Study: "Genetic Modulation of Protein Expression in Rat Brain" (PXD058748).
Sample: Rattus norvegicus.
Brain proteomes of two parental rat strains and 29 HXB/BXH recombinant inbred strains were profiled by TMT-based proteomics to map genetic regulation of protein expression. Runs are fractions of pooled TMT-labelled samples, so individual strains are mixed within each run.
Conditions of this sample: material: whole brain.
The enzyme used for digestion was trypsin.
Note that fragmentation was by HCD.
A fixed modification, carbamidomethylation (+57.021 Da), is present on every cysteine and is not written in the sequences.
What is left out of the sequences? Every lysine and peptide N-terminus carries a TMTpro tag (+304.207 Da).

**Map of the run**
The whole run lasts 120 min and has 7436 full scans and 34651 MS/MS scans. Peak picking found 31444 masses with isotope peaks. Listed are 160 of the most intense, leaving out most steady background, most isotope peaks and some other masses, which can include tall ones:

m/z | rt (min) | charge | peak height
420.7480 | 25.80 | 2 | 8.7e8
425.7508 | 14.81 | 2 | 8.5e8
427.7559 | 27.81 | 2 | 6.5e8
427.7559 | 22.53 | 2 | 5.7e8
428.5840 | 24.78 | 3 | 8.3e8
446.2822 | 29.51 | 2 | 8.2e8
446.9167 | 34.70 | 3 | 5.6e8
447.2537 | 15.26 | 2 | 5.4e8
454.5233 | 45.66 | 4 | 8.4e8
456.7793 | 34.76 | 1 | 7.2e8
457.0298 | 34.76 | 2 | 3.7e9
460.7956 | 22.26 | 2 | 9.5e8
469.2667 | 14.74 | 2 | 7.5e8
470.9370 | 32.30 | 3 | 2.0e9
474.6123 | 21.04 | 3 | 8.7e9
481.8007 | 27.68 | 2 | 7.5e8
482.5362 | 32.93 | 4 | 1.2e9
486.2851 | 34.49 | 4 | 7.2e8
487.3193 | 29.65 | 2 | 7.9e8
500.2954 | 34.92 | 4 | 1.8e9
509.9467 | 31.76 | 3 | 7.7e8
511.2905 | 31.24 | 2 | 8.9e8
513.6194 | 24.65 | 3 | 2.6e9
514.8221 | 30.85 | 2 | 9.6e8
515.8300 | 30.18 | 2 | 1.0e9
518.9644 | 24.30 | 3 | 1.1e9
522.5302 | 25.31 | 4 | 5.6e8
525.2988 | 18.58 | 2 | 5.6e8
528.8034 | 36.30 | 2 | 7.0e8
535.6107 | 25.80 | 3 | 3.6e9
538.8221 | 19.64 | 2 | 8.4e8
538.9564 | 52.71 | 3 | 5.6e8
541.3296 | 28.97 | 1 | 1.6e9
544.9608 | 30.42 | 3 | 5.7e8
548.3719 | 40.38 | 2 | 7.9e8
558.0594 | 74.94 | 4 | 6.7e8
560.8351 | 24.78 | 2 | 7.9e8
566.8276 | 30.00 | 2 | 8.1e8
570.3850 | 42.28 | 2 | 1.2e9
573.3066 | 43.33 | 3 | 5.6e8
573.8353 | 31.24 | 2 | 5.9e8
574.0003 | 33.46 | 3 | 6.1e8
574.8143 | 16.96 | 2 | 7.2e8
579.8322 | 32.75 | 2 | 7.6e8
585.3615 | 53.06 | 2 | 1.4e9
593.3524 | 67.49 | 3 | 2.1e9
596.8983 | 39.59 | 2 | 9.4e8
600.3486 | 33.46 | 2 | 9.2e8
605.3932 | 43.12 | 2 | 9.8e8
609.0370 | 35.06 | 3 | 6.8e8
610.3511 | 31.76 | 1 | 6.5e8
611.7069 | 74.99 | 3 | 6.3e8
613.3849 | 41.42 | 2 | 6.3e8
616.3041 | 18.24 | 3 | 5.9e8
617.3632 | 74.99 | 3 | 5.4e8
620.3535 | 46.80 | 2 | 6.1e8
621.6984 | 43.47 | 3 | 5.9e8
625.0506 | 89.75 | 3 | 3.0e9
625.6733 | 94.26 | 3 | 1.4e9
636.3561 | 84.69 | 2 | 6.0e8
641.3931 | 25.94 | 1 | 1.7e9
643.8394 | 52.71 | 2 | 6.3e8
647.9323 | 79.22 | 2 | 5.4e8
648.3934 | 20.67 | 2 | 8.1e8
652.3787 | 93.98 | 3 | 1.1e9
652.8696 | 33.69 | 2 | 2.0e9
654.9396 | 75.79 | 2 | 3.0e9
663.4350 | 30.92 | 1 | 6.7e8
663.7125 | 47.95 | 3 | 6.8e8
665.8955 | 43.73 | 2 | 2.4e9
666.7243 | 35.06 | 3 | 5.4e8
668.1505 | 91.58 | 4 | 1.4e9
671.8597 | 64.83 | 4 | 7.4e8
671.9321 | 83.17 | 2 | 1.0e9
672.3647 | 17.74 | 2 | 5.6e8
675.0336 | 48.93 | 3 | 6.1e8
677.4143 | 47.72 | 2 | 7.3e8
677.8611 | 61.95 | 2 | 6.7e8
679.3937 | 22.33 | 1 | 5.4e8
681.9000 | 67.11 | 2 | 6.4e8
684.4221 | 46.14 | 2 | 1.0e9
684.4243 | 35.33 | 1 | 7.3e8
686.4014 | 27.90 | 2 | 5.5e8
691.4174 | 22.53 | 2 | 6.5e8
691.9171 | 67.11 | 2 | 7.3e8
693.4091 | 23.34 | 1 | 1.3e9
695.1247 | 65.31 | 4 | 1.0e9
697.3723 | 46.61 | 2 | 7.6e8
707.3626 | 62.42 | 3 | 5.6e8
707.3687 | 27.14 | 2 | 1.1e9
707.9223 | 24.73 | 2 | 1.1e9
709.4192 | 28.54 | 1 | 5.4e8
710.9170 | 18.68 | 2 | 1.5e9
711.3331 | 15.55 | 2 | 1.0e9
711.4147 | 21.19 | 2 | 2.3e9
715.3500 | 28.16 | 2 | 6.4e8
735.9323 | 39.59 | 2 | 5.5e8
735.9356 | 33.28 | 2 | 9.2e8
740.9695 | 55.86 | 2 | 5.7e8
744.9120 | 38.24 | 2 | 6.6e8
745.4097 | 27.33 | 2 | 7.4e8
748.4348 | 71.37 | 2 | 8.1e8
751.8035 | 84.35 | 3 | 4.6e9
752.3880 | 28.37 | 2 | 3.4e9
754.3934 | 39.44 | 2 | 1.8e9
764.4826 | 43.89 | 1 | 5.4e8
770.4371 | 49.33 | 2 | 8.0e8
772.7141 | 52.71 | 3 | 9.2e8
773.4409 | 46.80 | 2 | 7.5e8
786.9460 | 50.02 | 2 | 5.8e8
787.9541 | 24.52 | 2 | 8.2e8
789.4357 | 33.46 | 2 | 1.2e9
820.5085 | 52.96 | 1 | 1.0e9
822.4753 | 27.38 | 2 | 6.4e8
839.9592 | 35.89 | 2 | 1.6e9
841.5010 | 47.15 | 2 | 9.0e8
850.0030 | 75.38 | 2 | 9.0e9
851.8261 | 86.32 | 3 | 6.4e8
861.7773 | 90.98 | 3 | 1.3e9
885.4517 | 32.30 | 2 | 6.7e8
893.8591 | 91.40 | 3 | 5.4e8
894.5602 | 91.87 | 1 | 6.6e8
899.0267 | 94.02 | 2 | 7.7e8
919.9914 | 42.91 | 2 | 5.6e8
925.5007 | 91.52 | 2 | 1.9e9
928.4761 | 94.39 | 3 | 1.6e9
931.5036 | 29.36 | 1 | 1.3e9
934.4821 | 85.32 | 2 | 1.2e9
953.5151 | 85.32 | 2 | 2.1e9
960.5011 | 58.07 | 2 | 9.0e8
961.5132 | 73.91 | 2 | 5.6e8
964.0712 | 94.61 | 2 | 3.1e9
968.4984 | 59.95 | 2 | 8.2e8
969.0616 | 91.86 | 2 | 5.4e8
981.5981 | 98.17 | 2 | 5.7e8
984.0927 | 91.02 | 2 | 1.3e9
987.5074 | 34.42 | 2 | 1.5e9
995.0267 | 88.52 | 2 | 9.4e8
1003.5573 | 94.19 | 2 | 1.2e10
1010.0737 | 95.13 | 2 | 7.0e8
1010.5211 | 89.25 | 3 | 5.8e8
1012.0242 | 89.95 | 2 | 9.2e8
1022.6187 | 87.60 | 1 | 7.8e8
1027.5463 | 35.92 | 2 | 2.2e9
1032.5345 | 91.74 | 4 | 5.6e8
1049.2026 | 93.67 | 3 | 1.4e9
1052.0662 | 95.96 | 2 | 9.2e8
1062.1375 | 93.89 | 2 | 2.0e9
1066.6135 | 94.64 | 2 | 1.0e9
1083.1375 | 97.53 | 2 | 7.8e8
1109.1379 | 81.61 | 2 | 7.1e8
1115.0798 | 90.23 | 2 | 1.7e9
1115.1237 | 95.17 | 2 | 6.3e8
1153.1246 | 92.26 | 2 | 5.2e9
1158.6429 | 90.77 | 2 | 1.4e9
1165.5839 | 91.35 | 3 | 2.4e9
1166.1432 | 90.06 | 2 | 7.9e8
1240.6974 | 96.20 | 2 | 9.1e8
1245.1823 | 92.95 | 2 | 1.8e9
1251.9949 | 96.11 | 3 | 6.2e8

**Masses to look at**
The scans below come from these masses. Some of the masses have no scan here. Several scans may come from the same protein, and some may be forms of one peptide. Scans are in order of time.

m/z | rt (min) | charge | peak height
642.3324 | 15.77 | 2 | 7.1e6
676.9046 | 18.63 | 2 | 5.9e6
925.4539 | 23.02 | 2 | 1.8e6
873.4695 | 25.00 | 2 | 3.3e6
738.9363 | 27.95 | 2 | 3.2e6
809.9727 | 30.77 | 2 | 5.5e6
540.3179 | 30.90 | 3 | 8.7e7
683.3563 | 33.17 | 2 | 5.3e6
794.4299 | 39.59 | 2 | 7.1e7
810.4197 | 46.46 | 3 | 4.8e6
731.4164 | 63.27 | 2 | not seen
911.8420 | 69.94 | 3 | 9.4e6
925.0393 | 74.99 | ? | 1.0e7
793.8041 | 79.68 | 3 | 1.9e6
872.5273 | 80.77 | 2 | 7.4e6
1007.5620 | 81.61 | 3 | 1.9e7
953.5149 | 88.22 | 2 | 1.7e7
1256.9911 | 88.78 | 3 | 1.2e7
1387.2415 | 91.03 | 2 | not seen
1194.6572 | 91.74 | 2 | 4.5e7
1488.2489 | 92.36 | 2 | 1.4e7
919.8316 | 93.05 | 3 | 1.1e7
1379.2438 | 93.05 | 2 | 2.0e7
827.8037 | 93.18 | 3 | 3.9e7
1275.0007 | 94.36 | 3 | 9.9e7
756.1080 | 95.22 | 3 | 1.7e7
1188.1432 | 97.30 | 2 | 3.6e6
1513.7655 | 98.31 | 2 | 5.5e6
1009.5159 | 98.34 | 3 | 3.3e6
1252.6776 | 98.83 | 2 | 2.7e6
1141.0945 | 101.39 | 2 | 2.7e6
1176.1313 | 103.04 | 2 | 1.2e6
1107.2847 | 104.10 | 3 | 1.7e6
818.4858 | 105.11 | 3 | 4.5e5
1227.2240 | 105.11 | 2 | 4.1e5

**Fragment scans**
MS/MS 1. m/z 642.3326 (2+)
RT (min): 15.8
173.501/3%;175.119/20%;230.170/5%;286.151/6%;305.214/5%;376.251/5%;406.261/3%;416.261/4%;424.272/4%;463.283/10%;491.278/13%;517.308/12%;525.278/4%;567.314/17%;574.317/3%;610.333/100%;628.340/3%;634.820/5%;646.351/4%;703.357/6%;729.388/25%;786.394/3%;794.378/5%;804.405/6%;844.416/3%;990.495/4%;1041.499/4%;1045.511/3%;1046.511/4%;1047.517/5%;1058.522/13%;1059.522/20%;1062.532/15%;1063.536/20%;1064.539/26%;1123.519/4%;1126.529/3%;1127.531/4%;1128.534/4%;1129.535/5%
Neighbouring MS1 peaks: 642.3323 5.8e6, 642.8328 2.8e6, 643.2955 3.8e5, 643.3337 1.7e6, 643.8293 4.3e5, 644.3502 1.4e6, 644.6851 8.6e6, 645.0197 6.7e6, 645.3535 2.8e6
Annotated peaks: 175.12 = y1 | 416.26 = y3 | 517.31 = y4 | 646.35 = y5 | 376.25 = b1 | 491.28 = b2 | 286.15 = y2-NH3 | 628.34 = y5-H2O | 729.39 = y6-CH4SO | 844.42 = y7-CH4SO | 574.32 = b3-CH4SO | 703.36 = b4-CH4SO | 804.41 = b5-CH4SO | 463.28 = a2 | 610.33 = prec-CH4SO++ | 305.21 = tag ion
Peptide: ADM(+15.99)ETLQR, very strong

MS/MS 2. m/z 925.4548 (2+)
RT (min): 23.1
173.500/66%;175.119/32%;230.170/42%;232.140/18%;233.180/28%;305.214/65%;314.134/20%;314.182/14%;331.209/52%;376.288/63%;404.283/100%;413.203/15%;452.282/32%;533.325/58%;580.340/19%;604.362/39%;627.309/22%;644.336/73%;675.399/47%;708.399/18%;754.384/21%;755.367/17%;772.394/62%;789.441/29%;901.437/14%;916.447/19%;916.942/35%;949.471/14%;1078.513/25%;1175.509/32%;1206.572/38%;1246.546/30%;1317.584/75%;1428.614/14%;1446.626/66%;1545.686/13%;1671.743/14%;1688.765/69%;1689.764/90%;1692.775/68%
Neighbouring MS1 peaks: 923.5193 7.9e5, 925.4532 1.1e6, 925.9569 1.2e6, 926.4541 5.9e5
Annotated peaks: 175.12 = y1 | 232.14 = y2 | 331.21 = y3 | 644.34 = y6 | 772.39 = y7 | 901.44 = y8 | 1175.51 = y10 | 1246.55 = y11 | 1317.58 = y12 | 1446.63 = y13 | 404.28 = b1 | 533.33 = b2 | 604.36 = b3 | 675.40 = b4 | 789.44 = b5 | 949.47 = b6 | 1078.51 = b7 | 1206.57 = b8 | 314.18 = y3-NH3 | 627.31 = y6-NH3 | 754.38 = y7-H2O | 755.37 = y7-NH3 | 1428.61 = y13-H2O | 376.29 = a1 | 916.45 = prec-H2O++ | 916.94 = prec-NH3++ | 314.13 = internal-PSE | 413.20 = internal-PSEV | 305.21 = tag ion
Peptide: VEAANCEQPSEVGR, very strong

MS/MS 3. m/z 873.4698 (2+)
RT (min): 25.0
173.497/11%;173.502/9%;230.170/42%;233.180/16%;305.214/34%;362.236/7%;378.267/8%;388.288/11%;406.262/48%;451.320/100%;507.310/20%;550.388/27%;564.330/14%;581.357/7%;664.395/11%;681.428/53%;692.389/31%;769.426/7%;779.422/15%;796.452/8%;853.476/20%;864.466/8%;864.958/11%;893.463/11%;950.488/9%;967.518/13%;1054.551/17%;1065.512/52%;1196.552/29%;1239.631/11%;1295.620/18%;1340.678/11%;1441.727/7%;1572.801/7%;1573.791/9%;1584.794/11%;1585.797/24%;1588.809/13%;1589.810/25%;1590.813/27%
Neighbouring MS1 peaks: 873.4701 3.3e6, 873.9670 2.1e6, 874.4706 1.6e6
Annotated peaks: 451.32 = y1 | 550.39 = y2 | 681.43 = y3 | 796.45 = y4 | 853.48 = y5 | 967.52 = y6 | 1054.55 = y7 | 1239.63 = y9 | 1340.68 = y10 | 406.26 = b1 | 507.31 = b2 | 564.33 = b3 | 692.39 = b4 | 779.42 = b5 | 893.46 = b6 | 950.49 = b7 | 1065.51 = b8 | 1196.55 = b9 | 1295.62 = b10 | 664.40 = y3-NH3 | 378.27 = a1 | 864.47 = prec-H2O++ | 864.96 = prec-NH3++ | 305.21 = tag ion
Peptide: TTGQSNGDMVK, very strong

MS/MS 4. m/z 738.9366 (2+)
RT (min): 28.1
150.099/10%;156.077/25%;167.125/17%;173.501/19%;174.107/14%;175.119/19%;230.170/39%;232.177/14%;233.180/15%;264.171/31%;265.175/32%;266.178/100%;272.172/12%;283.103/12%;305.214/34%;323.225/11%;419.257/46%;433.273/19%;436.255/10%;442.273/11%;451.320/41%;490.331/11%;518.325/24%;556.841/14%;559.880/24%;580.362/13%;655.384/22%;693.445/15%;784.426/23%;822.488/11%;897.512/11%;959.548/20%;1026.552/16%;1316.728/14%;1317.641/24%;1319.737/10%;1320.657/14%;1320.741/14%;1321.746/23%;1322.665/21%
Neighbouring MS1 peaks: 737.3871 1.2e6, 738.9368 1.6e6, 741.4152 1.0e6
Annotated peaks: 451.32 = y1 | 580.36 = y2 | 693.45 = y3 | 822.49 = y4 | 959.55 = y5 | 419.26 = b1 | 518.33 = b2 | 655.38 = b3 | 784.43 = b4 | 897.51 = b5 | 1026.55 = b6 | 490.33 = a2 | 305.21 = tag ion
Peptide: NVHELEK, very strong

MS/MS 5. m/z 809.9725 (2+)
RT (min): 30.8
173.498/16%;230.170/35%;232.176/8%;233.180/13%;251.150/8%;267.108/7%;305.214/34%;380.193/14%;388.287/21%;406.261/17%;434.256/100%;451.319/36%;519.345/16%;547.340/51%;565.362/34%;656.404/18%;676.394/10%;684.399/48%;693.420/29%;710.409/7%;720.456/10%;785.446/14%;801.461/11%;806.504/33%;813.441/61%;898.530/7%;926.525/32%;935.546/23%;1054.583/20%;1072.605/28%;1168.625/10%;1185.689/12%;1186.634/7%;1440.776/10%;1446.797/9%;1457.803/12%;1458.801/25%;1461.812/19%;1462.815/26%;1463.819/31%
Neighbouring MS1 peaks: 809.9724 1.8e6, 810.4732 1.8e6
Annotated peaks: 451.32 = y1 | 565.36 = y2 | 693.42 = y3 | 806.50 = y4 | 935.55 = y5 | 1072.61 = y6 | 1185.69 = y7 | 434.26 = b1 | 547.34 = b2 | 684.40 = b3 | 813.44 = b4 | 926.53 = b5 | 1054.58 = b6 | 1168.63 = b7 | 676.39 = y3-NH3 | 406.26 = a1 | 519.35 = a2 | 656.40 = a3 | 785.45 = a4 | 898.53 = a5 | 801.46 = prec-NH3++ | 251.15 = internal-IH | 267.11 = internal-HE | 380.19 = internal-IHE | 305.21 = tag ion
Peptide: EIHELQNK, very strong

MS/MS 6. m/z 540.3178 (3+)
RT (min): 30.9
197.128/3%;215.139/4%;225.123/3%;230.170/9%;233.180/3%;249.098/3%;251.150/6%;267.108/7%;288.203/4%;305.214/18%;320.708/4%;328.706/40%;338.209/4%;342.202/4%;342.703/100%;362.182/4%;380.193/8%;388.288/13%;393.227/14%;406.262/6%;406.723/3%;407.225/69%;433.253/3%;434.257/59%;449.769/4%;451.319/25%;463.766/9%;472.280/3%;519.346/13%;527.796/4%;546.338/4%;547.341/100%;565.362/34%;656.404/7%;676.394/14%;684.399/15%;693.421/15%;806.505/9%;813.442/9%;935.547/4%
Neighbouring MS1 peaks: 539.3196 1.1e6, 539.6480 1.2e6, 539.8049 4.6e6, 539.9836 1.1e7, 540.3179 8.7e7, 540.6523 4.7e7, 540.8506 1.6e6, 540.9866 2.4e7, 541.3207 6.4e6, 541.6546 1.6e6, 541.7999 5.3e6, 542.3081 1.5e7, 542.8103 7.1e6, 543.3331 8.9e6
The same neutral mass as scan 5, in a different charge state and at about the same time. Recurring here: that scan's b2, b3, b4, y1, y2, y3, y4 and y5.
Annotated peaks: 451.32 = y1 | 565.36 = y2 | 693.42 = y3 | 806.51 = y4 | 935.55 = y5 | 434.26 = b1 | 547.34 = b2 | 684.40 = b3 | 342.70 = b3++ | 813.44 = b4 | 407.23 = b4++ | 463.77 = b5++ | 527.80 = b6++ | 676.39 = y3-NH3 | 406.26 = a1 | 519.35 = a2 | 656.40 = a3 | 249.10 = internal-HE-H2O | 251.15 = internal-IH | 267.11 = internal-HE | 362.18 = internal-IHE-H2O | 380.19 = internal-IHE | 305.21 = tag ion
Peptide: EIHELQNK, very strong

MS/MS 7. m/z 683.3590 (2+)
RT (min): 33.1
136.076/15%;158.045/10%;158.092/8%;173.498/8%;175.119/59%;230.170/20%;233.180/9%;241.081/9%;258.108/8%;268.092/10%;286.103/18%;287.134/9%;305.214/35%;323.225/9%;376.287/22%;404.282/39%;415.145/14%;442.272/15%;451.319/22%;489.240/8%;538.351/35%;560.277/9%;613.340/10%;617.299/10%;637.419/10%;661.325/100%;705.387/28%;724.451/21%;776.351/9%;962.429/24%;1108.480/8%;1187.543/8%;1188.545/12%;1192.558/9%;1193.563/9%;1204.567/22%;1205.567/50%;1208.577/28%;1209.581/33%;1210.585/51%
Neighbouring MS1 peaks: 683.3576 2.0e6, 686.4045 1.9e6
Annotated peaks: 175.12 = y1 | 489.24 = y4 | 560.28 = y5 | 661.33 = y6 | 776.35 = y7 | 962.43 = y8 | 404.28 = b1 | 705.39 = b3 | 158.09 = y1-NH3 | 287.13 = y2-NH3 | 376.29 = a1 | 305.21 = tag ion
Peptide: VWDTAGQER, very strong

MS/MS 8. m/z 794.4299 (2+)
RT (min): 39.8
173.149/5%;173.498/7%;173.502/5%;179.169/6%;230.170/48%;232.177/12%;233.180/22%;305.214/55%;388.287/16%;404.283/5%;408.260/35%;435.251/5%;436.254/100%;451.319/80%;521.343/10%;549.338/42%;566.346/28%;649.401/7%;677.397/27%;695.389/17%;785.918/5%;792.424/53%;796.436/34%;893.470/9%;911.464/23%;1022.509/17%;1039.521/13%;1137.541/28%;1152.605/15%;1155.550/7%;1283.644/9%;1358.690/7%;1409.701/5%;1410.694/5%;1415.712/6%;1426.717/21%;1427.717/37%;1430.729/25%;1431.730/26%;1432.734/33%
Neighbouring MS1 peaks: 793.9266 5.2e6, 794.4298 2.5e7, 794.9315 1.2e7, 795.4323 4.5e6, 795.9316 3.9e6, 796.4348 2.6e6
Annotated peaks: 451.32 = y1 | 566.35 = y2 | 695.39 = y3 | 796.44 = y4 | 911.46 = y5 | 1039.52 = y6 | 1152.61 = y7 | 436.25 = b1 | 549.34 = b2 | 677.40 = b3 | 792.42 = b4 | 893.47 = b5 | 1022.51 = b6 | 1137.54 = b7 | 408.26 = a1 | 521.34 = a2 | 649.40 = a3 | 785.92 = prec-NH3++ | 305.21 = tag ion
Peptide: MLQDTEDK, very strong

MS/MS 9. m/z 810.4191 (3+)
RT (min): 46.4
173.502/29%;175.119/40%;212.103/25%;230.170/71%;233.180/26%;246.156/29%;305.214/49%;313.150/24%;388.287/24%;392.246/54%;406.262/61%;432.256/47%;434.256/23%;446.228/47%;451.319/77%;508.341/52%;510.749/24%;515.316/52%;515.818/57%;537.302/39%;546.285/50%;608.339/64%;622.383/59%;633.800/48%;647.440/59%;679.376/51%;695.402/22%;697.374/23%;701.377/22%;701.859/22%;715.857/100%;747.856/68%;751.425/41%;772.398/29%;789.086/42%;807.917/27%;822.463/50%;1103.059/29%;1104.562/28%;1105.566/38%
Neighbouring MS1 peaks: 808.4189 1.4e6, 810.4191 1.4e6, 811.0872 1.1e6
Annotated peaks: 451.32 = y1 | 508.34 = y2 | 622.38 = y3 | 751.43 = y4 | 822.46 = y5 | 434.26 = b1 | 446.23 = b5++ | 510.75 = b6++ | 633.80 = b8++ | 747.86 = b10++ | 406.26 = a1 | 789.09 = prec-CH4SO+++ | 305.21 = tag ion
Peptide: EERGDEVM(+15.99)VELAENGK, very strong

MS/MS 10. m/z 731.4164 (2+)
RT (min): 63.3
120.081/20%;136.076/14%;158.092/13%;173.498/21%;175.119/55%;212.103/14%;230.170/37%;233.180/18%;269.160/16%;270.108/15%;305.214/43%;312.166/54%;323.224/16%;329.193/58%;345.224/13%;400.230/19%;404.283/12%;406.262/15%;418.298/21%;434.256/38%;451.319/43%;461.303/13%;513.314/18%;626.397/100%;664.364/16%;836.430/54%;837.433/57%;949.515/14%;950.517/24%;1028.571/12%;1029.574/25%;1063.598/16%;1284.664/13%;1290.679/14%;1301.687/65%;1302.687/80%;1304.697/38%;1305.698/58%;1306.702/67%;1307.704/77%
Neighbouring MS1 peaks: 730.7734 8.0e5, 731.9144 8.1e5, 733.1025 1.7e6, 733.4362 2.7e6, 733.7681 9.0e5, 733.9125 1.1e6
Annotated peaks: 175.12 = y1 | 329.19 = y3 | 400.23 = y4 | 513.31 = y5 | 626.40 = y6 | 1028.57 = y10 | 434.26 = b1 | 836.43 = b5 | 949.52 = b6 | 158.09 = y1-NH3 | 312.17 = y3-NH3 | 406.26 = a1 | 305.21 = tag ion | 837.43 = b5 13C
Peptide: ESSLDILAPGR, very strong

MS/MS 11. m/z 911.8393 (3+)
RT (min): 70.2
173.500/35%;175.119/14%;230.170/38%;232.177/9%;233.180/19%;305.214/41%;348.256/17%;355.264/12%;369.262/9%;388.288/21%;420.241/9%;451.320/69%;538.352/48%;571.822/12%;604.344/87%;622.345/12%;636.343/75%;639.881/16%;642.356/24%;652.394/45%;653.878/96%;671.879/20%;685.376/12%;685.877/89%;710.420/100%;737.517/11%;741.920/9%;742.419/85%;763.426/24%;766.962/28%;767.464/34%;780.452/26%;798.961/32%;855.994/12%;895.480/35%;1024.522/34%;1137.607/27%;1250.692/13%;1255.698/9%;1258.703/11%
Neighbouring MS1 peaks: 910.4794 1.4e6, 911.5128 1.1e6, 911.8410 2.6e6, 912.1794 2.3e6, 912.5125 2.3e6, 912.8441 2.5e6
Annotated peaks: 451.32 = y1 | 538.35 = y2 | 652.39 = y3 | 780.45 = y4 | 895.48 = y5 | 1024.52 = y6 | 1137.61 = y7 | 1250.69 = y8 | 737.52 = b1 | 369.26 = b1++ | 571.82 = b4++ | 636.34 = b5++ | 685.88 = b6++ | 742.42 = b7++ | 798.96 = b8++ | 763.43 = y4-NH3 | 305.21 = tag ion
Peptide: KM(+15.99)EEEVLLLEDQNSK, very strong

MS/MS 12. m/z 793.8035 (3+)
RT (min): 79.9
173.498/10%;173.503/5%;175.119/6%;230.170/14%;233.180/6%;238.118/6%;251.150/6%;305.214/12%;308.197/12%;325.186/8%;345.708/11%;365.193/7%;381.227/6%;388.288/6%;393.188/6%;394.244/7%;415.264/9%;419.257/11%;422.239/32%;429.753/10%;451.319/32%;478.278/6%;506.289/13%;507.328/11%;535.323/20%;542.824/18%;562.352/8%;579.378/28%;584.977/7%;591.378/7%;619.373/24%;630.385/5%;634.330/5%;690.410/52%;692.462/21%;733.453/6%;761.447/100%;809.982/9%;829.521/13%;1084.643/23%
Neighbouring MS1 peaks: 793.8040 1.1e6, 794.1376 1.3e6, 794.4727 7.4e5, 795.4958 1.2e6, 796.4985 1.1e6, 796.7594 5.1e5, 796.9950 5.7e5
Annotated peaks: 451.32 = y1 | 579.38 = y2 | 692.46 = y3 | 829.52 = y4 | 415.26 = y4++ | 1084.64 = y7 | 542.82 = y7++ | 809.98 = y12++ | 419.26 = b1 | 506.29 = b2 | 619.37 = b3 | 690.41 = b4 | 761.45 = b5 | 562.35 = y2-NH3 | 591.38 = a3 | 733.45 = a5 | 251.15 = internal-HL | 308.20 = internal-PPL | 325.19 = internal-PLN | 393.19 = internal-PSAH | 422.24 = internal-PPLN | 535.32 = internal-PPLNL | 634.33 = internal-PSAHLQ | 305.21 = tag ion
Peptide: NSLAAPPLNLPSAHLQK, very strong

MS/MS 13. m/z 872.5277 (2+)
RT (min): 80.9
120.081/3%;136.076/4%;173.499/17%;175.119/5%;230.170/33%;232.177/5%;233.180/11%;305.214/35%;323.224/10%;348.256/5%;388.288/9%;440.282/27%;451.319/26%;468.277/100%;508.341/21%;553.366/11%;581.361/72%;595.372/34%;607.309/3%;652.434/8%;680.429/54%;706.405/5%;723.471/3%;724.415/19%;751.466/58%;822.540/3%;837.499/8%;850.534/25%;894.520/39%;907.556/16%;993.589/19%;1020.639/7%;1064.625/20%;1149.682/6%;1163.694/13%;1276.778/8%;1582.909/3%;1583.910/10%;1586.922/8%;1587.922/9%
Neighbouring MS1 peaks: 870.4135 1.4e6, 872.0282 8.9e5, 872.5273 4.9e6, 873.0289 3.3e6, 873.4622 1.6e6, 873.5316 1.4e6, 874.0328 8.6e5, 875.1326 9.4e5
Annotated peaks: 451.32 = y1 | 508.34 = y2 | 595.37 = y3 | 724.42 = y4 | 837.50 = y5 | 894.52 = y6 | 993.59 = y7 | 1064.63 = y8 | 1163.69 = y9 | 1276.78 = y10 | 468.28 = b1 | 581.36 = b2 | 680.43 = b3 | 751.47 = b4 | 850.53 = b5 | 907.56 = b6 | 1020.64 = b7 | 1149.68 = b8 | 706.41 = y4-H2O | 440.28 = a1 | 553.37 = a2 | 652.43 = a3 | 723.47 = a4 | 822.54 = a5 | 136.08 = immonium Y | 305.21 = tag ion
Peptide: YIVAVGLESGK, very strong

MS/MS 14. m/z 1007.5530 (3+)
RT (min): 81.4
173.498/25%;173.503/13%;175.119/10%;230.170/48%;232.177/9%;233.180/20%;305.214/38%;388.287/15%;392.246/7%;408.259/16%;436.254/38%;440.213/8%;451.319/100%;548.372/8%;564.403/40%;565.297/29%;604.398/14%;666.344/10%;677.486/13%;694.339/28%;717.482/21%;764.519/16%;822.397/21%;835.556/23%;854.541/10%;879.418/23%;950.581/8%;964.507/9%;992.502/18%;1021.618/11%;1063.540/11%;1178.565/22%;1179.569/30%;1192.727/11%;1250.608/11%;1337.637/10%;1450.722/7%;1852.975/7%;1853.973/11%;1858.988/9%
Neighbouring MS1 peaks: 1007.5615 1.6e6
Annotated peaks: 451.32 = y1 | 1852.98 = y15 | 392.25 = b1 | 604.40 = b3 | 717.48 = b4 | 854.54 = b5 | 440.21 = internal-PPSSA | 305.21 = tag ion | 1853.97 = y15 13C
Peptide: SIVIHWQPPSSATQNGQITGYK, strong
Looks chimeric with: MEEQGLADASLLK, charge 2, m/z 1007.06; its peaks: 564.40 = y2 | 565.30 = b2 | 677.49 = y3 | 694.34 = b3 | 764.52 = y4 | 822.40 = b4 | 835.56 = y5 | 879.42 = b5 | 950.58 = y6 | 992.50 = b6 | 1021.62 = y7 | 1063.54 = b7 | 1178.57 = b8

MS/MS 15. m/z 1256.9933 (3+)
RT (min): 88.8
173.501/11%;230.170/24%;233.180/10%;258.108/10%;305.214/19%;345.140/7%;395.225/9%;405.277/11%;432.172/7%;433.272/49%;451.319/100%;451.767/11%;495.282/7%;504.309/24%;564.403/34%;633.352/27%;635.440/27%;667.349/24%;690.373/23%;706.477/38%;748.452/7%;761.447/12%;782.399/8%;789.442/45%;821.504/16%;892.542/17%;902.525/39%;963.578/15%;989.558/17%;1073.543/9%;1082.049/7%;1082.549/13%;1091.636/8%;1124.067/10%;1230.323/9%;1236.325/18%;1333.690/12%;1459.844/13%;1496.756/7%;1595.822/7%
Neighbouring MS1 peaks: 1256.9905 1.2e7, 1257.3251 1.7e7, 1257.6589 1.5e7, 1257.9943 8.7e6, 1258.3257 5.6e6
Annotated peaks: 451.32 = y1 | 564.40 = y2 | 635.44 = y3 | 706.48 = y4 | 821.50 = y5 | 892.54 = y6 | 963.58 = y7 | 1091.64 = y8 | 1459.84 = y12 | 433.27 = b1 | 504.31 = b2 | 633.35 = b3 | 690.37 = b4 | 789.44 = b5 | 902.53 = b6 | 989.56 = b7 | 1333.69 = b10 | 1496.76 = b11 | 1595.82 = b12 | 1082.05 = b17++ | 1073.54 = b17-NH3++ | 405.28 = a1 | 761.45 = a5 | 258.11 = internal-QE | 345.14 = internal-SQE | 432.17 = internal-SSQE | 305.21 = tag ion | 1082.55 = b17++ 13C
Peptide: QAEGVLSSQEYVLSHTEM(+15.99)PGTLQAADAAIK, very strong

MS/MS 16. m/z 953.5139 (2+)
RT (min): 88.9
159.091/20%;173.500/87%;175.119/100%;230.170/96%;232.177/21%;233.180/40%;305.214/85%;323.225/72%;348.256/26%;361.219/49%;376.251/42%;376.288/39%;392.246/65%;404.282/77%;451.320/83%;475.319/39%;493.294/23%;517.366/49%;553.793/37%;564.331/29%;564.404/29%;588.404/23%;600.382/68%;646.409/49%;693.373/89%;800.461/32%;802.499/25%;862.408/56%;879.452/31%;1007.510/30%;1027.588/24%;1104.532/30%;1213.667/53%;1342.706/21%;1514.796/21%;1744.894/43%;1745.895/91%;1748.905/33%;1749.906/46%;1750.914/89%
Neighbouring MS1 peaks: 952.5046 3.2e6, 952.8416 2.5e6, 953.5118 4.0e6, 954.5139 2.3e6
Annotated peaks: 175.12 = y1 | 600.38 = y6 | 800.46 = y8 | 1027.59 = y10 | 1213.67 = y11 | 1342.71 = y12 | 1514.80 = y14 | 392.25 = b1 | 493.29 = b2 | 564.33 = b3 | 693.37 = b4 | 879.45 = b5 | 1007.51 = b6 | 159.09 = immonium W | 305.21 = tag ion
Peptide: STAEWQVAEAAALVR, strong

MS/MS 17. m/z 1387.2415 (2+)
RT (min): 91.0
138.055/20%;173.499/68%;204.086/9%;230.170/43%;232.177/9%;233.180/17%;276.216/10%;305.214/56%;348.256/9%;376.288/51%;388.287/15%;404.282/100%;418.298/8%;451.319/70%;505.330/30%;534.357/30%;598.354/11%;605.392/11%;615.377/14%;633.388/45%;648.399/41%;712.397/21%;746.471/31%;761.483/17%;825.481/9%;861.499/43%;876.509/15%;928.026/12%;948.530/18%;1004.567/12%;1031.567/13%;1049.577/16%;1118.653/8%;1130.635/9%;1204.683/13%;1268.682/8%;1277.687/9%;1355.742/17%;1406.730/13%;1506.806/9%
Annotated peaks: 451.32 = y1 | 598.35 = y2 | 712.40 = y3 | 825.48 = y4 | 1268.68 = y8 | 404.28 = b1 | 505.33 = b2 | 633.39 = b3 | 746.47 = b4 | 861.50 = b5 | 948.53 = b6 | 1049.58 = b7 | 1277.69 = b9 | 1406.73 = b10 | 534.36 = y2-CH4SO | 648.40 = y3-CH4SO | 761.48 = y4-CH4SO | 876.51 = y5-CH4SO | 1004.57 = y6-CH4SO | 1204.68 = y8-CH4SO | 615.38 = b3-H2O | 1031.57 = b7-H2O | 1130.64 = b8-H2O | 376.29 = a1 | 605.39 = a3 | 305.21 = tag ion
Peptide: VTQLDSTVEEVSLQDINM(+15.99)K, very strong

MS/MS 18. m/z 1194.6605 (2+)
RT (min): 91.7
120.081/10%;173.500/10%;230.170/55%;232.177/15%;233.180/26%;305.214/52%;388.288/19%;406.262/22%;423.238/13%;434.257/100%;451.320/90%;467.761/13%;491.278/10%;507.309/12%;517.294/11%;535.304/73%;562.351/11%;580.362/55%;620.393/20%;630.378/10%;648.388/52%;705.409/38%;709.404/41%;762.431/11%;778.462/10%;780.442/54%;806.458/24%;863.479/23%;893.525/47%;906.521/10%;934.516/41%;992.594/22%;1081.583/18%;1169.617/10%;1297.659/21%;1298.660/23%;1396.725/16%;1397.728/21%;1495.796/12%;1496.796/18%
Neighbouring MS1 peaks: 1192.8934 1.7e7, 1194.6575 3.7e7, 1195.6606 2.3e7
Annotated peaks: 451.32 = y1 | 580.36 = y2 | 709.40 = y3 | 780.44 = y4 | 893.53 = y5 | 992.59 = y6 | 434.26 = b1 | 535.30 = b2 | 648.39 = b3 | 705.41 = b4 | 806.46 = b5 | 863.48 = b6 | 934.52 = b7 | 1081.58 = b8 | 1297.66 = b10 | 1396.73 = b11 | 1495.80 = b12 | 562.35 = y2-H2O | 762.43 = y4-H2O | 517.29 = b2-H2O | 630.38 = b3-H2O | 406.26 = a1 | 507.31 = a2 | 620.39 = a3 | 778.46 = a5 | 906.52 = a7 | 120.08 = immonium F | 305.21 = tag ion | 1298.66 = b10 13C | 1397.73 = b11 13C | 1496.80 = b12 13C
Peptide: ETLGTGAFSEVVLAEEK, very strong

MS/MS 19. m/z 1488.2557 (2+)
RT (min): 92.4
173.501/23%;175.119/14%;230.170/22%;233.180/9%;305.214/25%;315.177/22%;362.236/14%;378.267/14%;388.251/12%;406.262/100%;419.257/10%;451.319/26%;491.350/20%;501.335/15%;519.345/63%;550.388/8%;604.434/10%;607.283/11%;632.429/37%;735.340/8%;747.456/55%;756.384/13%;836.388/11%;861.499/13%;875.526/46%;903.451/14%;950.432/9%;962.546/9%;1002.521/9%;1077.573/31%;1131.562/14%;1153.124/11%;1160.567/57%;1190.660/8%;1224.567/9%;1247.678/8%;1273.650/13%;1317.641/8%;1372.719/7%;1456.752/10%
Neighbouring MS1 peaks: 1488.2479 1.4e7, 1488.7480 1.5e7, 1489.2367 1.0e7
Annotated peaks: 175.12 = y1 | 1224.57 = y10 | 406.26 = b1 | 519.35 = b2 | 632.43 = b3 | 747.46 = b4 | 861.50 = b5 | 962.55 = b6 | 1077.57 = b7 | 1190.66 = b8 | 1247.68 = b9 | 315.18 = y3-CH4SO | 607.28 = y5-CH4SO | 735.34 = y6-CH4SO | 836.39 = y7-CH4SO | 950.43 = y8-CH4SO | 1160.57 = y10-CH4SO | 1273.65 = y11-CH4SO | 1372.72 = y12-CH4SO | 501.34 = b2-H2O | 378.27 = a1 | 491.35 = a2 | 604.43 = a3 | 305.21 = tag ion
Peptide: TIIDNTDLGYEVLPINTQYEGM(+15.99)R, very strong

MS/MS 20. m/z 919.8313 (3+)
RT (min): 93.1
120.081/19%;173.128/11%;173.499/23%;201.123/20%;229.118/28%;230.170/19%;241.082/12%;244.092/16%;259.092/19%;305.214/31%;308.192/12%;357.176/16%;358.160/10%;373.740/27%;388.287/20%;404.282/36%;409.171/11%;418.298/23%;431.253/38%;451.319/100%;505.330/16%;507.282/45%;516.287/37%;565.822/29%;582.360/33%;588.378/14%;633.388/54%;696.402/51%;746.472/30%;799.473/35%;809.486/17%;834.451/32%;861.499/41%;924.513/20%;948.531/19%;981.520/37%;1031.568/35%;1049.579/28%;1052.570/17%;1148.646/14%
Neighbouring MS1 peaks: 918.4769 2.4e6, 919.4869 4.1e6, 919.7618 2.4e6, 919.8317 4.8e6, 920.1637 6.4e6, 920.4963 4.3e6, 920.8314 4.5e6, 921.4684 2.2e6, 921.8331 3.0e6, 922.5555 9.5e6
Compared with scan 17, this peptide measures about 16.00 Da lighter. Recurring here: that scan's b1, b2, b3, b4, b5, b6, b7 and y1. Shifted by that mass: scan 17's y2 to 582.36, y3 to 696.40, y4 to 809.49.
Annotated peaks: 451.32 = y1 | 582.36 = y2 | 696.40 = y3 | 809.49 = y4 | 924.51 = y5 | 1052.57 = y6 | 404.28 = b1 | 505.33 = b2 | 633.39 = b3 | 746.47 = b4 | 861.50 = b5 | 948.53 = b6 | 1049.58 = b7 | 1148.65 = b8 | 1031.57 = b7-H2O | 173.13 = internal-TV-CO | 201.12 = internal-TV | 229.12 = internal-LD | 241.08 = internal-EE-H2O | 244.09 = internal-QD | 259.09 = internal-EE | 357.18 = internal-QLD | 358.16 = internal-VEE | 305.21 = tag ion
Peptide: VTQLDSTVEEVSLQDINMK, very strong

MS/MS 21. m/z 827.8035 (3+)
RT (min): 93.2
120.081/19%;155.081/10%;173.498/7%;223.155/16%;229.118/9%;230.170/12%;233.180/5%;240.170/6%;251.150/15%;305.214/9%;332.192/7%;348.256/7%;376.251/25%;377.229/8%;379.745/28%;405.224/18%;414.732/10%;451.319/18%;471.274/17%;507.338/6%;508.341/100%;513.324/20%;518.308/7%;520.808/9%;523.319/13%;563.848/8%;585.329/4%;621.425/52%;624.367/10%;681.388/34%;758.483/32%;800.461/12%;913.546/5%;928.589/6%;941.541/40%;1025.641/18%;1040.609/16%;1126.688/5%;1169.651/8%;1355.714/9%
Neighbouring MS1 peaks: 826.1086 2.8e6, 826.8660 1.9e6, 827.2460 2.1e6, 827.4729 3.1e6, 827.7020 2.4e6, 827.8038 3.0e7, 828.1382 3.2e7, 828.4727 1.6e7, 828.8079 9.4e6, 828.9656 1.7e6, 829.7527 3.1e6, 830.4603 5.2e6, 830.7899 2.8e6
Annotated peaks: 451.32 = y1 | 508.34 = y2 | 621.43 = y3 | 758.48 = y4 | 379.75 = y4++ | 928.59 = y6 | 1025.64 = y7 | 513.32 = y7++ | 1126.69 = y8 | 563.85 = y8++ | 376.25 = b1 | 523.32 = b2 | 624.37 = b3 | 681.39 = b4 | 941.54 = b6 | 1040.61 = b7 | 1169.65 = b8 | 1355.71 = b10 | 348.26 = a1 | 913.55 = a6 | 155.08 = internal-PG | 223.16 = internal-IH-CO | 229.12 = internal-VE | 251.15 = internal-IH | 405.22 = internal-PGIH | 518.31 = internal-PGIHI | 120.08 = immonium F | 305.21 = tag ion
Peptide: AFTGFIVEADTPGIHIGK, very strong

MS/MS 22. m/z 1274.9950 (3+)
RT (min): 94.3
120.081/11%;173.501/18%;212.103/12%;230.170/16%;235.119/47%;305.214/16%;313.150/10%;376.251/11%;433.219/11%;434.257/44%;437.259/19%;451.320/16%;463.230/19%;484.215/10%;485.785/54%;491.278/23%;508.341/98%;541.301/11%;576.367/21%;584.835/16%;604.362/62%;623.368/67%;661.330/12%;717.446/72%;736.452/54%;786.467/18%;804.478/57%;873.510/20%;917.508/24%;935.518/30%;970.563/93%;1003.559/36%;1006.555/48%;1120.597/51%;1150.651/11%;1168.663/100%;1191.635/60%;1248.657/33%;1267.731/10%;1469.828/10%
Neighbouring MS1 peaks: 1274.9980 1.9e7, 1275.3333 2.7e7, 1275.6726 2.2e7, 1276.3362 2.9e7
Annotated peaks: 451.32 = y1 | 508.34 = y2 | 623.37 = y3 | 736.45 = y4 | 873.51 = y5 | 437.26 = y5++ | 970.56 = y6 | 485.79 = y6++ | 1168.66 = y8 | 584.84 = y8++ | 1267.73 = y9 | 1469.83 = y11 | 434.26 = b1 | 491.28 = b2 | 604.36 = b3 | 717.45 = b4 | 804.48 = b5 | 935.52 = b6 | 1006.56 = b7 | 1120.60 = b8 | 1191.64 = b9 | 1248.66 = b10 | 1150.65 = y8-H2O | 786.47 = b5-H2O | 917.51 = b6-H2O | 576.37 = a3 | 212.10 = internal-PN | 235.12 = internal-PH | 313.15 = internal-PNT | 433.22 = internal-PTPH | 463.23 = internal-PHLD | 484.22 = internal-PNTNG | 661.33 = internal-PTPHLD | 120.08 = immonium F | 305.21 = tag ion
Peptide: EGLLSMANAGPNTNGSQFFITTVPTPHLDGK, strong

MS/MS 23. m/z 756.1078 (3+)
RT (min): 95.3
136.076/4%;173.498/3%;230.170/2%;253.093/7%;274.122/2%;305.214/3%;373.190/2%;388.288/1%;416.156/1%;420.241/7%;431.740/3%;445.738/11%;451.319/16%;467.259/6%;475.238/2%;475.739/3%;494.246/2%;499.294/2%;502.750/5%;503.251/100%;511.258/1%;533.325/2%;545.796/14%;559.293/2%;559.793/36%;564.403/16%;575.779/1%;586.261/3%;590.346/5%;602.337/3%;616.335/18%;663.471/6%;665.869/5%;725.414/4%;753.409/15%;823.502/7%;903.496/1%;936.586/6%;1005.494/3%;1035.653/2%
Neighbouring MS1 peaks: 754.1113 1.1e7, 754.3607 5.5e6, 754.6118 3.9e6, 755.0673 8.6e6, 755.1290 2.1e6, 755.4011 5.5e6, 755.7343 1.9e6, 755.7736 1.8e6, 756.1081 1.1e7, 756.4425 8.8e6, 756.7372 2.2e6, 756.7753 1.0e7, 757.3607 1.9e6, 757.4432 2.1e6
Annotated peaks: 451.32 = y1 | 564.40 = y2 | 663.47 = y3 | 823.50 = y4 | 936.59 = y5 | 1035.65 = y6 | 420.24 = b1 | 533.33 = b2 | 590.35 = b3 | 753.41 = b4 | 445.74 = b5++ | 1005.49 = b6 | 503.25 = b6++ | 559.79 = b7++ | 616.34 = b8++ | 665.87 = b9++ | 494.25 = b6-H2O++ | 725.41 = a4 | 253.09 = internal-HD | 274.12 = internal-LC | 373.19 = internal-VLC | 416.16 = internal-YHD | 136.08 = immonium Y | 305.21 = tag ion
Peptide: DIGYHDILVLCVLK, very strong

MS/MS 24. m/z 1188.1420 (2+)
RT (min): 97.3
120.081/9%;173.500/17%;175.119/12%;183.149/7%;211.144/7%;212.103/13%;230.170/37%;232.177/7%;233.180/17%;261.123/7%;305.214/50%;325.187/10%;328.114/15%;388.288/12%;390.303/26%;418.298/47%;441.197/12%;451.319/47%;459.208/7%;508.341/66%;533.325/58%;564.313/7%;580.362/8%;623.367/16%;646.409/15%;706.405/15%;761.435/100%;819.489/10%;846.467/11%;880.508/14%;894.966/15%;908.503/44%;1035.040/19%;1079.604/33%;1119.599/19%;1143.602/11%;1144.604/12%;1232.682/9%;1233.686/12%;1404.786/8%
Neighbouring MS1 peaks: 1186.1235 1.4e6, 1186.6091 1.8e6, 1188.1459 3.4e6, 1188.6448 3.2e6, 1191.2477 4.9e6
Annotated peaks: 451.32 = y1 | 508.34 = y2 | 623.37 = y3 | 1143.60 = y7 | 418.30 = b1 | 533.33 = b2 | 646.41 = b3 | 761.44 = b4 | 908.50 = b5 | 1119.60 = b7 | 1232.68 = b8 | 706.41 = y4-CH4SO | 819.49 = y5-CH4SO | 1079.60 = y7-CH4SO | 390.30 = a1 | 880.51 = a5 | 183.15 = internal-LP-CO | 211.14 = internal-LP | 212.10 = internal-PN | 261.12 = internal-PY | 325.19 = internal-PNL | 120.08 = immonium F | 305.21 = tag ion | 1144.60 = y7 13C | 1233.69 = b8 13C
Peptide: LDLDFPNLPYLM(+15.99)DGK, very strong

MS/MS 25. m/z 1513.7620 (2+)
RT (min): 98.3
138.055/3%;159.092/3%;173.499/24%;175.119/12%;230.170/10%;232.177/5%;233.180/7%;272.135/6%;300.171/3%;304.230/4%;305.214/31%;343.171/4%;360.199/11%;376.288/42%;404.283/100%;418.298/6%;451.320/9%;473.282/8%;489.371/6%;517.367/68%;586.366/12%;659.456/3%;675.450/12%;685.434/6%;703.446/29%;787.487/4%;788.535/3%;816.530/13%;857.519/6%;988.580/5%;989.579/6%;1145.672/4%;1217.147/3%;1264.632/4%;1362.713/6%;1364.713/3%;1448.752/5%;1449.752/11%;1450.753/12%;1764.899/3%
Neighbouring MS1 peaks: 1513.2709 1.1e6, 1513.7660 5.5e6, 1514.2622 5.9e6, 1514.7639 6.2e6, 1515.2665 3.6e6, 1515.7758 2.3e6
Annotated peaks: 175.12 = y1 | 360.20 = y3 | 473.28 = y4 | 586.37 = y5 | 685.43 = y6 | 857.52 = y8 | 1448.75 = y14 | 404.28 = b1 | 517.37 = b2 | 703.45 = b3 | 816.53 = b4 | 988.58 = b6 | 1362.71 = b9 | 272.14 = y2-NH3 | 343.17 = y3-NH3 | 376.29 = a1 | 489.37 = a2 | 675.45 = a3 | 788.54 = a4 | 300.17 = internal-LW | 159.09 = immonium W | 305.21 = tag ion | 989.58 = b6 13C
Peptide: VLWLGDCDVTDSGCSSLATVLLANR, very strong

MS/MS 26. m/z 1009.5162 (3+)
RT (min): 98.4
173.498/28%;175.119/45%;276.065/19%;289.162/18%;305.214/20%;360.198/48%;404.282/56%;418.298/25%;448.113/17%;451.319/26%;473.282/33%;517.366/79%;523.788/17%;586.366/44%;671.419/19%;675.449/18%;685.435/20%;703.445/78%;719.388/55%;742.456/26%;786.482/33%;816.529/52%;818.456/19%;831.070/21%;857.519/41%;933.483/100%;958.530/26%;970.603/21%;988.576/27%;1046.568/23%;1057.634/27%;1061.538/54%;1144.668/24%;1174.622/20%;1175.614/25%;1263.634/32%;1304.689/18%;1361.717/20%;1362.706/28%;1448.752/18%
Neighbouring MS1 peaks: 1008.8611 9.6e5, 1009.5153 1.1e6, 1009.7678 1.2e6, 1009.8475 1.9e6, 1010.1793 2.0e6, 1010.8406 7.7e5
Same neutral mass as scan 25, at another charge and at about the same time. Recurring here: scan 25's b9, y1, y3, y4, y5, y6, y8 and y14.
Annotated peaks: 175.12 = y1 | 289.16 = y2 | 360.20 = y3 | 473.28 = y4 | 586.37 = y5 | 685.44 = y6 | 786.48 = y7 | 857.52 = y8 | 970.60 = y9 | 1057.63 = y10 | 1144.67 = y11 | 1304.69 = y12 | 1361.72 = y13 | 1448.75 = y14 | 404.28 = b1 | 517.37 = b2 | 703.45 = b3 | 816.53 = b4 | 988.58 = b6 | 1263.63 = b8 | 1362.71 = b9 | 675.45 = a3 | 276.07 = internal-DC | 448.11 = internal-GDCD | 305.21 = tag ion
Peptide: VLWLGDCDVTDSGCSSLATVLLANR, very strong

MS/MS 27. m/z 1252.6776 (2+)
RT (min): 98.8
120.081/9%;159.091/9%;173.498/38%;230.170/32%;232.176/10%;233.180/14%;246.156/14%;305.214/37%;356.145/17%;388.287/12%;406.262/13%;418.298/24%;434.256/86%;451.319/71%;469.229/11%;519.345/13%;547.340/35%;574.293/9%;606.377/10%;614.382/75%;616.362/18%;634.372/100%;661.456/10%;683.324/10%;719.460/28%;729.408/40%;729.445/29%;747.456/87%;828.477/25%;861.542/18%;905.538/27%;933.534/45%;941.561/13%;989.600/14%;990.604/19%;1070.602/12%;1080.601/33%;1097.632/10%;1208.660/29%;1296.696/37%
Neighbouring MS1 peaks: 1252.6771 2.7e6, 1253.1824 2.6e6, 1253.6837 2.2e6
Annotated peaks: 451.32 = y1 | 614.38 = y2 | 729.41 = y3 | 828.48 = y4 | 941.56 = y5 | 1070.60 = y6 | 1296.70 = y8 | 434.26 = b1 | 547.34 = b2 | 634.37 = b3 | 747.46 = b4 | 933.53 = b5 | 1080.60 = b6 | 1208.66 = b7 | 616.36 = b3-H2O | 729.45 = b4-H2O | 406.26 = a1 | 519.35 = a2 | 606.38 = a3 | 719.46 = a4 | 905.54 = a5 | 356.15 = internal-PEE | 469.23 = internal-PEEL | 683.32 = internal-PEELVD | 120.08 = immonium F | 159.09 = immonium W | 305.21 = tag ion
Peptide: EISLWFQPEELVDYK, very strong

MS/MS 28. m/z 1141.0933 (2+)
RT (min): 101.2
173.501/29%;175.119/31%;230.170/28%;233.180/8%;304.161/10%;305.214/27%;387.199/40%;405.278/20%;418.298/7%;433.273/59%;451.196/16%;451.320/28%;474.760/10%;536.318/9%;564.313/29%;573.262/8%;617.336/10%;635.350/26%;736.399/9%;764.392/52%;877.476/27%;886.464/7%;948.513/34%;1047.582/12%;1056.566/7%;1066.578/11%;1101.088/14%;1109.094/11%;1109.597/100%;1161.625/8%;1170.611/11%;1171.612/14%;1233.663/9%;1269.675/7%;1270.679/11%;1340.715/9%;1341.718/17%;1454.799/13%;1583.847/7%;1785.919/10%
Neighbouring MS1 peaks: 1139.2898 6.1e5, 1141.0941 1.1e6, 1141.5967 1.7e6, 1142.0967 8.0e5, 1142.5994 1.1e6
Annotated peaks: 175.12 = y1 | 304.16 = y2 | 451.20 = y3 | 433.27 = b1 | 564.31 = b2 | 635.35 = b3 | 764.39 = b4 | 877.48 = b5 | 948.51 = b6 | 1047.58 = b7 | 1161.63 = b8 | 387.20 = y3-CH4SO | 573.26 = y5-CH4SO | 886.46 = y8-CH4SO | 1056.57 = y10-CH4SO | 1170.61 = y11-CH4SO | 1269.68 = y12-CH4SO | 1340.72 = y13-CH4SO | 617.34 = b3-H2O | 405.28 = a1 | 536.32 = a2 | 736.40 = a4 | 1109.09 = prec-CH4SO++ | 305.21 = tag ion | 1171.61 = y11-CH4SO 13C
Peptide: QMAEIAVNAVLTVADM(+15.99)ER, very strong

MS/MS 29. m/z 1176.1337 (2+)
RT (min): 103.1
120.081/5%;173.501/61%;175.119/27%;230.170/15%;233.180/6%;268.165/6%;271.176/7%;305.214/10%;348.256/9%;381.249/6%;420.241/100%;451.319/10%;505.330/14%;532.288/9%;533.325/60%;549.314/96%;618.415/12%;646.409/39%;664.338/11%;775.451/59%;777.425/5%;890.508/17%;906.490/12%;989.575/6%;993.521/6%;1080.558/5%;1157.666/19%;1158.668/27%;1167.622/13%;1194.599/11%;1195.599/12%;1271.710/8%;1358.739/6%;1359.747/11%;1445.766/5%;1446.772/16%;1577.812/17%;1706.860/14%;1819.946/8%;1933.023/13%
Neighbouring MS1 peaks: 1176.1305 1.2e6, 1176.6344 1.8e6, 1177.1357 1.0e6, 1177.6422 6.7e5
Annotated peaks: 175.12 = y1 | 549.31 = y4 | 664.34 = y5 | 777.43 = y6 | 890.51 = y7 | 989.58 = y8 | 1157.67 = y10 | 1271.71 = y11 | 1358.74 = y12 | 1445.77 = y13 | 420.24 = b1 | 533.33 = b2 | 646.41 = b3 | 775.45 = b4 | 906.49 = b5 | 993.52 = b6 | 1080.56 = b7 | 1194.60 = b8 | 271.18 = y2-NH3 | 532.29 = y4-NH3 | 505.33 = a2 | 618.42 = a3 | 1167.62 = prec-NH3++ | 268.17 = internal-PAV | 381.25 = internal-PAVL | 120.08 = immonium F | 305.21 = tag ion | 1195.60 = b8 13C
Peptide: DLIEMSSNPAVLLDNFLR, very strong

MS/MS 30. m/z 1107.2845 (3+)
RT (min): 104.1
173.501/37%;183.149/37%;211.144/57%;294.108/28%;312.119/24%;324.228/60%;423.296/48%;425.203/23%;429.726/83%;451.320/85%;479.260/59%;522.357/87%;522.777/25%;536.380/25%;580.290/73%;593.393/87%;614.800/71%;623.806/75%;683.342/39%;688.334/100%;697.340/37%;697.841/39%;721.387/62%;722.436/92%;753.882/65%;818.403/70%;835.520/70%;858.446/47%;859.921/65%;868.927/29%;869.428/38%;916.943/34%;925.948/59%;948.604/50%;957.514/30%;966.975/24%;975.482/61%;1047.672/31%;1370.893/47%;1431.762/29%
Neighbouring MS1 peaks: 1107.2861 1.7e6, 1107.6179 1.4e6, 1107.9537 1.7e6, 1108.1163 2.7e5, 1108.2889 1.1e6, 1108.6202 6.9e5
Annotated peaks: 451.32 = y1 | 522.36 = y2 | 593.39 = y3 | 722.44 = y4 | 835.52 = y5 | 948.60 = y6 | 1047.67 = y7 | 1370.89 = y10 | 721.39 = b4 | 858.45 = b5 | 429.73 = b5++ | 957.51 = b6 | 479.26 = b6++ | 522.78 = b7++ | 580.29 = b8++ | 623.81 = b9++ | 697.34 = b10++ | 753.88 = b11++ | 818.40 = b12++ | 868.93 = b13++ | 925.95 = b14++ | 975.48 = b15++ | 614.80 = b9-H2O++ | 688.33 = b10-H2O++ | 859.92 = b13-H2O++ | 916.94 = b14-H2O++ | 966.98 = b15-NH3++ | 183.15 = internal-PL-CO | 211.14 = internal-PL | 324.23 = internal-PLL | 423.30 = internal-VPLL | 536.38 = internal-PLLVL | 697.84 = b10++ 13C | 869.43 = b13++ 13C
Peptide: AVMDHVSDSFLETNVPLLVLIEAAK, very strong

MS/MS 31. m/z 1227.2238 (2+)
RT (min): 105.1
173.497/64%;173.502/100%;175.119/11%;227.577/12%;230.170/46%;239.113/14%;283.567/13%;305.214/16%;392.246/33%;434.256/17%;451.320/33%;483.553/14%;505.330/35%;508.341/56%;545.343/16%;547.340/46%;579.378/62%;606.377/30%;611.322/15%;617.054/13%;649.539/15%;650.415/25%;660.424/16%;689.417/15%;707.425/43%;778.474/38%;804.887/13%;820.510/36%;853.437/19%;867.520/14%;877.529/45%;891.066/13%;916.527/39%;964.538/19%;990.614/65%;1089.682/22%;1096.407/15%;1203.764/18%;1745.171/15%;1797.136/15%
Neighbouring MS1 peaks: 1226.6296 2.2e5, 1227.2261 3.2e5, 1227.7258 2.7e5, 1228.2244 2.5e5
Annotated peaks: 451.32 = y1 | 508.34 = y2 | 579.38 = y3 | 650.42 = y4 | 778.47 = y5 | 964.54 = y7 | 392.25 = b1 | 505.33 = b2 | 606.38 = b3 | 707.43 = b4 | 820.51 = b5 | 877.53 = b6 | 990.61 = b7 | 1089.68 = b8 | 689.42 = b4-H2O | 305.21 = tag ion
Peptide: SLTTLGLVISSLADQAAGK, very strong

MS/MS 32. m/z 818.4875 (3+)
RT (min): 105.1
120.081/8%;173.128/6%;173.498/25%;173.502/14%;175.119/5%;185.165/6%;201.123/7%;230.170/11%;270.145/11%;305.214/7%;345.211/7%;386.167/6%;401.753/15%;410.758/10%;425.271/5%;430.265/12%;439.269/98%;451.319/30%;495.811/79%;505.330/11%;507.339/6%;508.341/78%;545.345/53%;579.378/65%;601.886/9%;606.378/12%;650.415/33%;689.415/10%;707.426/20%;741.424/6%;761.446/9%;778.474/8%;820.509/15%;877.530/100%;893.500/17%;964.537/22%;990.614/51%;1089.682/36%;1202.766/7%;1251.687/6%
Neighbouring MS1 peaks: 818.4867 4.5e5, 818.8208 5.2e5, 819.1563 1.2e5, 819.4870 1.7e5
The same neutral mass as scan 31, at another charge and at about the same time. The peaks in common include scan 31's b7, b8, y1, y2, y3, y4, y5 and y7.
Annotated peaks: 451.32 = y1 | 508.34 = y2 | 579.38 = y3 | 650.42 = y4 | 778.47 = y5 | 893.50 = y6 | 964.54 = y7 | 1251.69 = y10 | 505.33 = b2 | 606.38 = b3 | 707.43 = b4 | 820.51 = b5 | 877.53 = b6 | 990.61 = b7 | 1089.68 = b8 | 1202.77 = b9 | 761.45 = y5-NH3 | 689.42 = b4-H2O | 173.13 = internal-IS-CO | 201.12 = internal-IS | 386.17 = internal-ADQA | 305.21 = tag ion
Peptide: SLTTLGLVISSLADQAAGK, very strong

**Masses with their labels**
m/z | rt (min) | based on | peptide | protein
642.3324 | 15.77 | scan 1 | ADM(+15.99)ETLQR | Tars1
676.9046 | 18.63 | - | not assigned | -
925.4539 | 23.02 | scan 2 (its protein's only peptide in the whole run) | VEAANCEQPSEVGR | Mdm4 (rests on one peptide)
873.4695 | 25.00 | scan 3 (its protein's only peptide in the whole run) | TTGQSNGDMVK | Map7 (rests on one peptide)
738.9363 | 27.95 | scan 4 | NVHELEK | Myh10 (or a close relative)
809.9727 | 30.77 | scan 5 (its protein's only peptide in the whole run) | EIHELQNK | Afdn (rests on one peptide)
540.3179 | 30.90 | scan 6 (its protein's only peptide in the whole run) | EIHELQNK | Afdn (rests on one peptide)
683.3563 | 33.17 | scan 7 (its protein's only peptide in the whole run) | VWDTAGQER | Rab13 (or a close relative) (rests on one peptide)
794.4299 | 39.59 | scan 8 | MLQDTEDK | Wasf3
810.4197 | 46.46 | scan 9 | EERGDEVM(+15.99)VELAENGK | Myh10
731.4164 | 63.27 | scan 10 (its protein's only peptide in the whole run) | ESSLDILAPGR | Plekhg5 (rests on one peptide)
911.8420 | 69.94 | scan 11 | KM(+15.99)EEEVLLLEDQNSK | Myh10
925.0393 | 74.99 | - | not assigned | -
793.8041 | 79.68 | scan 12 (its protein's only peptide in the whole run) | NSLAAPPLNLPSAHLQK | Flrt1 (rests on one peptide)
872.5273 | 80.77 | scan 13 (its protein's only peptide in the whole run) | YIVAVGLESGK | Elp2 (rests on one peptide)
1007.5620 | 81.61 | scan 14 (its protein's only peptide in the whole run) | SIVIHWQPPSSATQNGQITGYK | Neo1 (rests on one peptide)
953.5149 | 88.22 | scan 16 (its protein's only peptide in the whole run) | STAEWQVAEAAALVR | Gtpbp6 (rests on one peptide)
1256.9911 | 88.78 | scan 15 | QAEGVLSSQEYVLSHTEM(+15.99)PGTLQAADAAIK | a variant or close relative of Sptbn2
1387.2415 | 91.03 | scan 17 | VTQLDSTVEEVSLQDINM(+15.99)K | Wasf3
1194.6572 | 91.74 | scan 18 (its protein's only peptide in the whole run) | ETLGTGAFSEVVLAEEK | Camk1d (rests on one peptide)
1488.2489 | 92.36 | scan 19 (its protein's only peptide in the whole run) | TIIDNTDLGYEVLPINTQYEGM(+15.99)R | Slc25a46 (rests on one peptide)
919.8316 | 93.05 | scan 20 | VTQLDSTVEEVSLQDINMK | Wasf3
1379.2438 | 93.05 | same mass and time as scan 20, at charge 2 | VTQLDSTVEEVSLQDINMK | Wasf3
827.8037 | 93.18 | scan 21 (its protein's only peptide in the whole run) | AFTGFIVEADTPGIHIGK | Acadm (rests on one peptide)
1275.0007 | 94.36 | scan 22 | EGLLSMANAGPNTNGSQFFITTVPTPHLDGK | Ppid
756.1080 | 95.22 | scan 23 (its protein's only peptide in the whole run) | DIGYHDILVLCVLK | Prtfdc1 (rests on one peptide)
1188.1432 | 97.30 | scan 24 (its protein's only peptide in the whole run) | LDLDFPNLPYLM(+15.99)DGK | Gstm5 (rests on one peptide)
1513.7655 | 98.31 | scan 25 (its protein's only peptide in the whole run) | VLWLGDCDVTDSGCSSLATVLLANR | Rnh1 (rests on one peptide)
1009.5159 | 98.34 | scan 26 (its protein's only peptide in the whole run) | VLWLGDCDVTDSGCSSLATVLLANR | Rnh1 (rests on one peptide)
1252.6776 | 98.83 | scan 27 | EISLWFQPEELVDYK | Nme1
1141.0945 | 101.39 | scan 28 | QMAEIAVNAVLTVADM(+15.99)ER | Cct5
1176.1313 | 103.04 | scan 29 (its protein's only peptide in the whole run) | DLIEMSSNPAVLLDNFLR | Adam15 (rests on one peptide)
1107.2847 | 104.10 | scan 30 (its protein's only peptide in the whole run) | AVMDHVSDSFLETNVPLLVLIEAAK | Ctnna1 (rests on one peptide)
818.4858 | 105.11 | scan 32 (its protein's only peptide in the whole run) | SLTTLGLVISSLADQAAGK | Kif13a (rests on one peptide)
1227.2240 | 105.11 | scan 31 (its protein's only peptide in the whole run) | SLTTLGLVISSLADQAAGK | Kif13a (rests on one peptide)

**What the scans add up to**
- Scans 4, 9 and 11: 3 peptides of Myosin-10 (Myh10, Q9JLT0). These scans cover residues 52-67, 982-996 and 1526-1532 of its 1976 residues. 1 of the peptides could also come from a close relative.
- Scans 8, 17 and 20: 2 peptides of Wiskott-Aldrich syndrome protein family member (Wasf3, M0R7F3). These scans cover residues 80-98 and 165-172 of its 502 residues.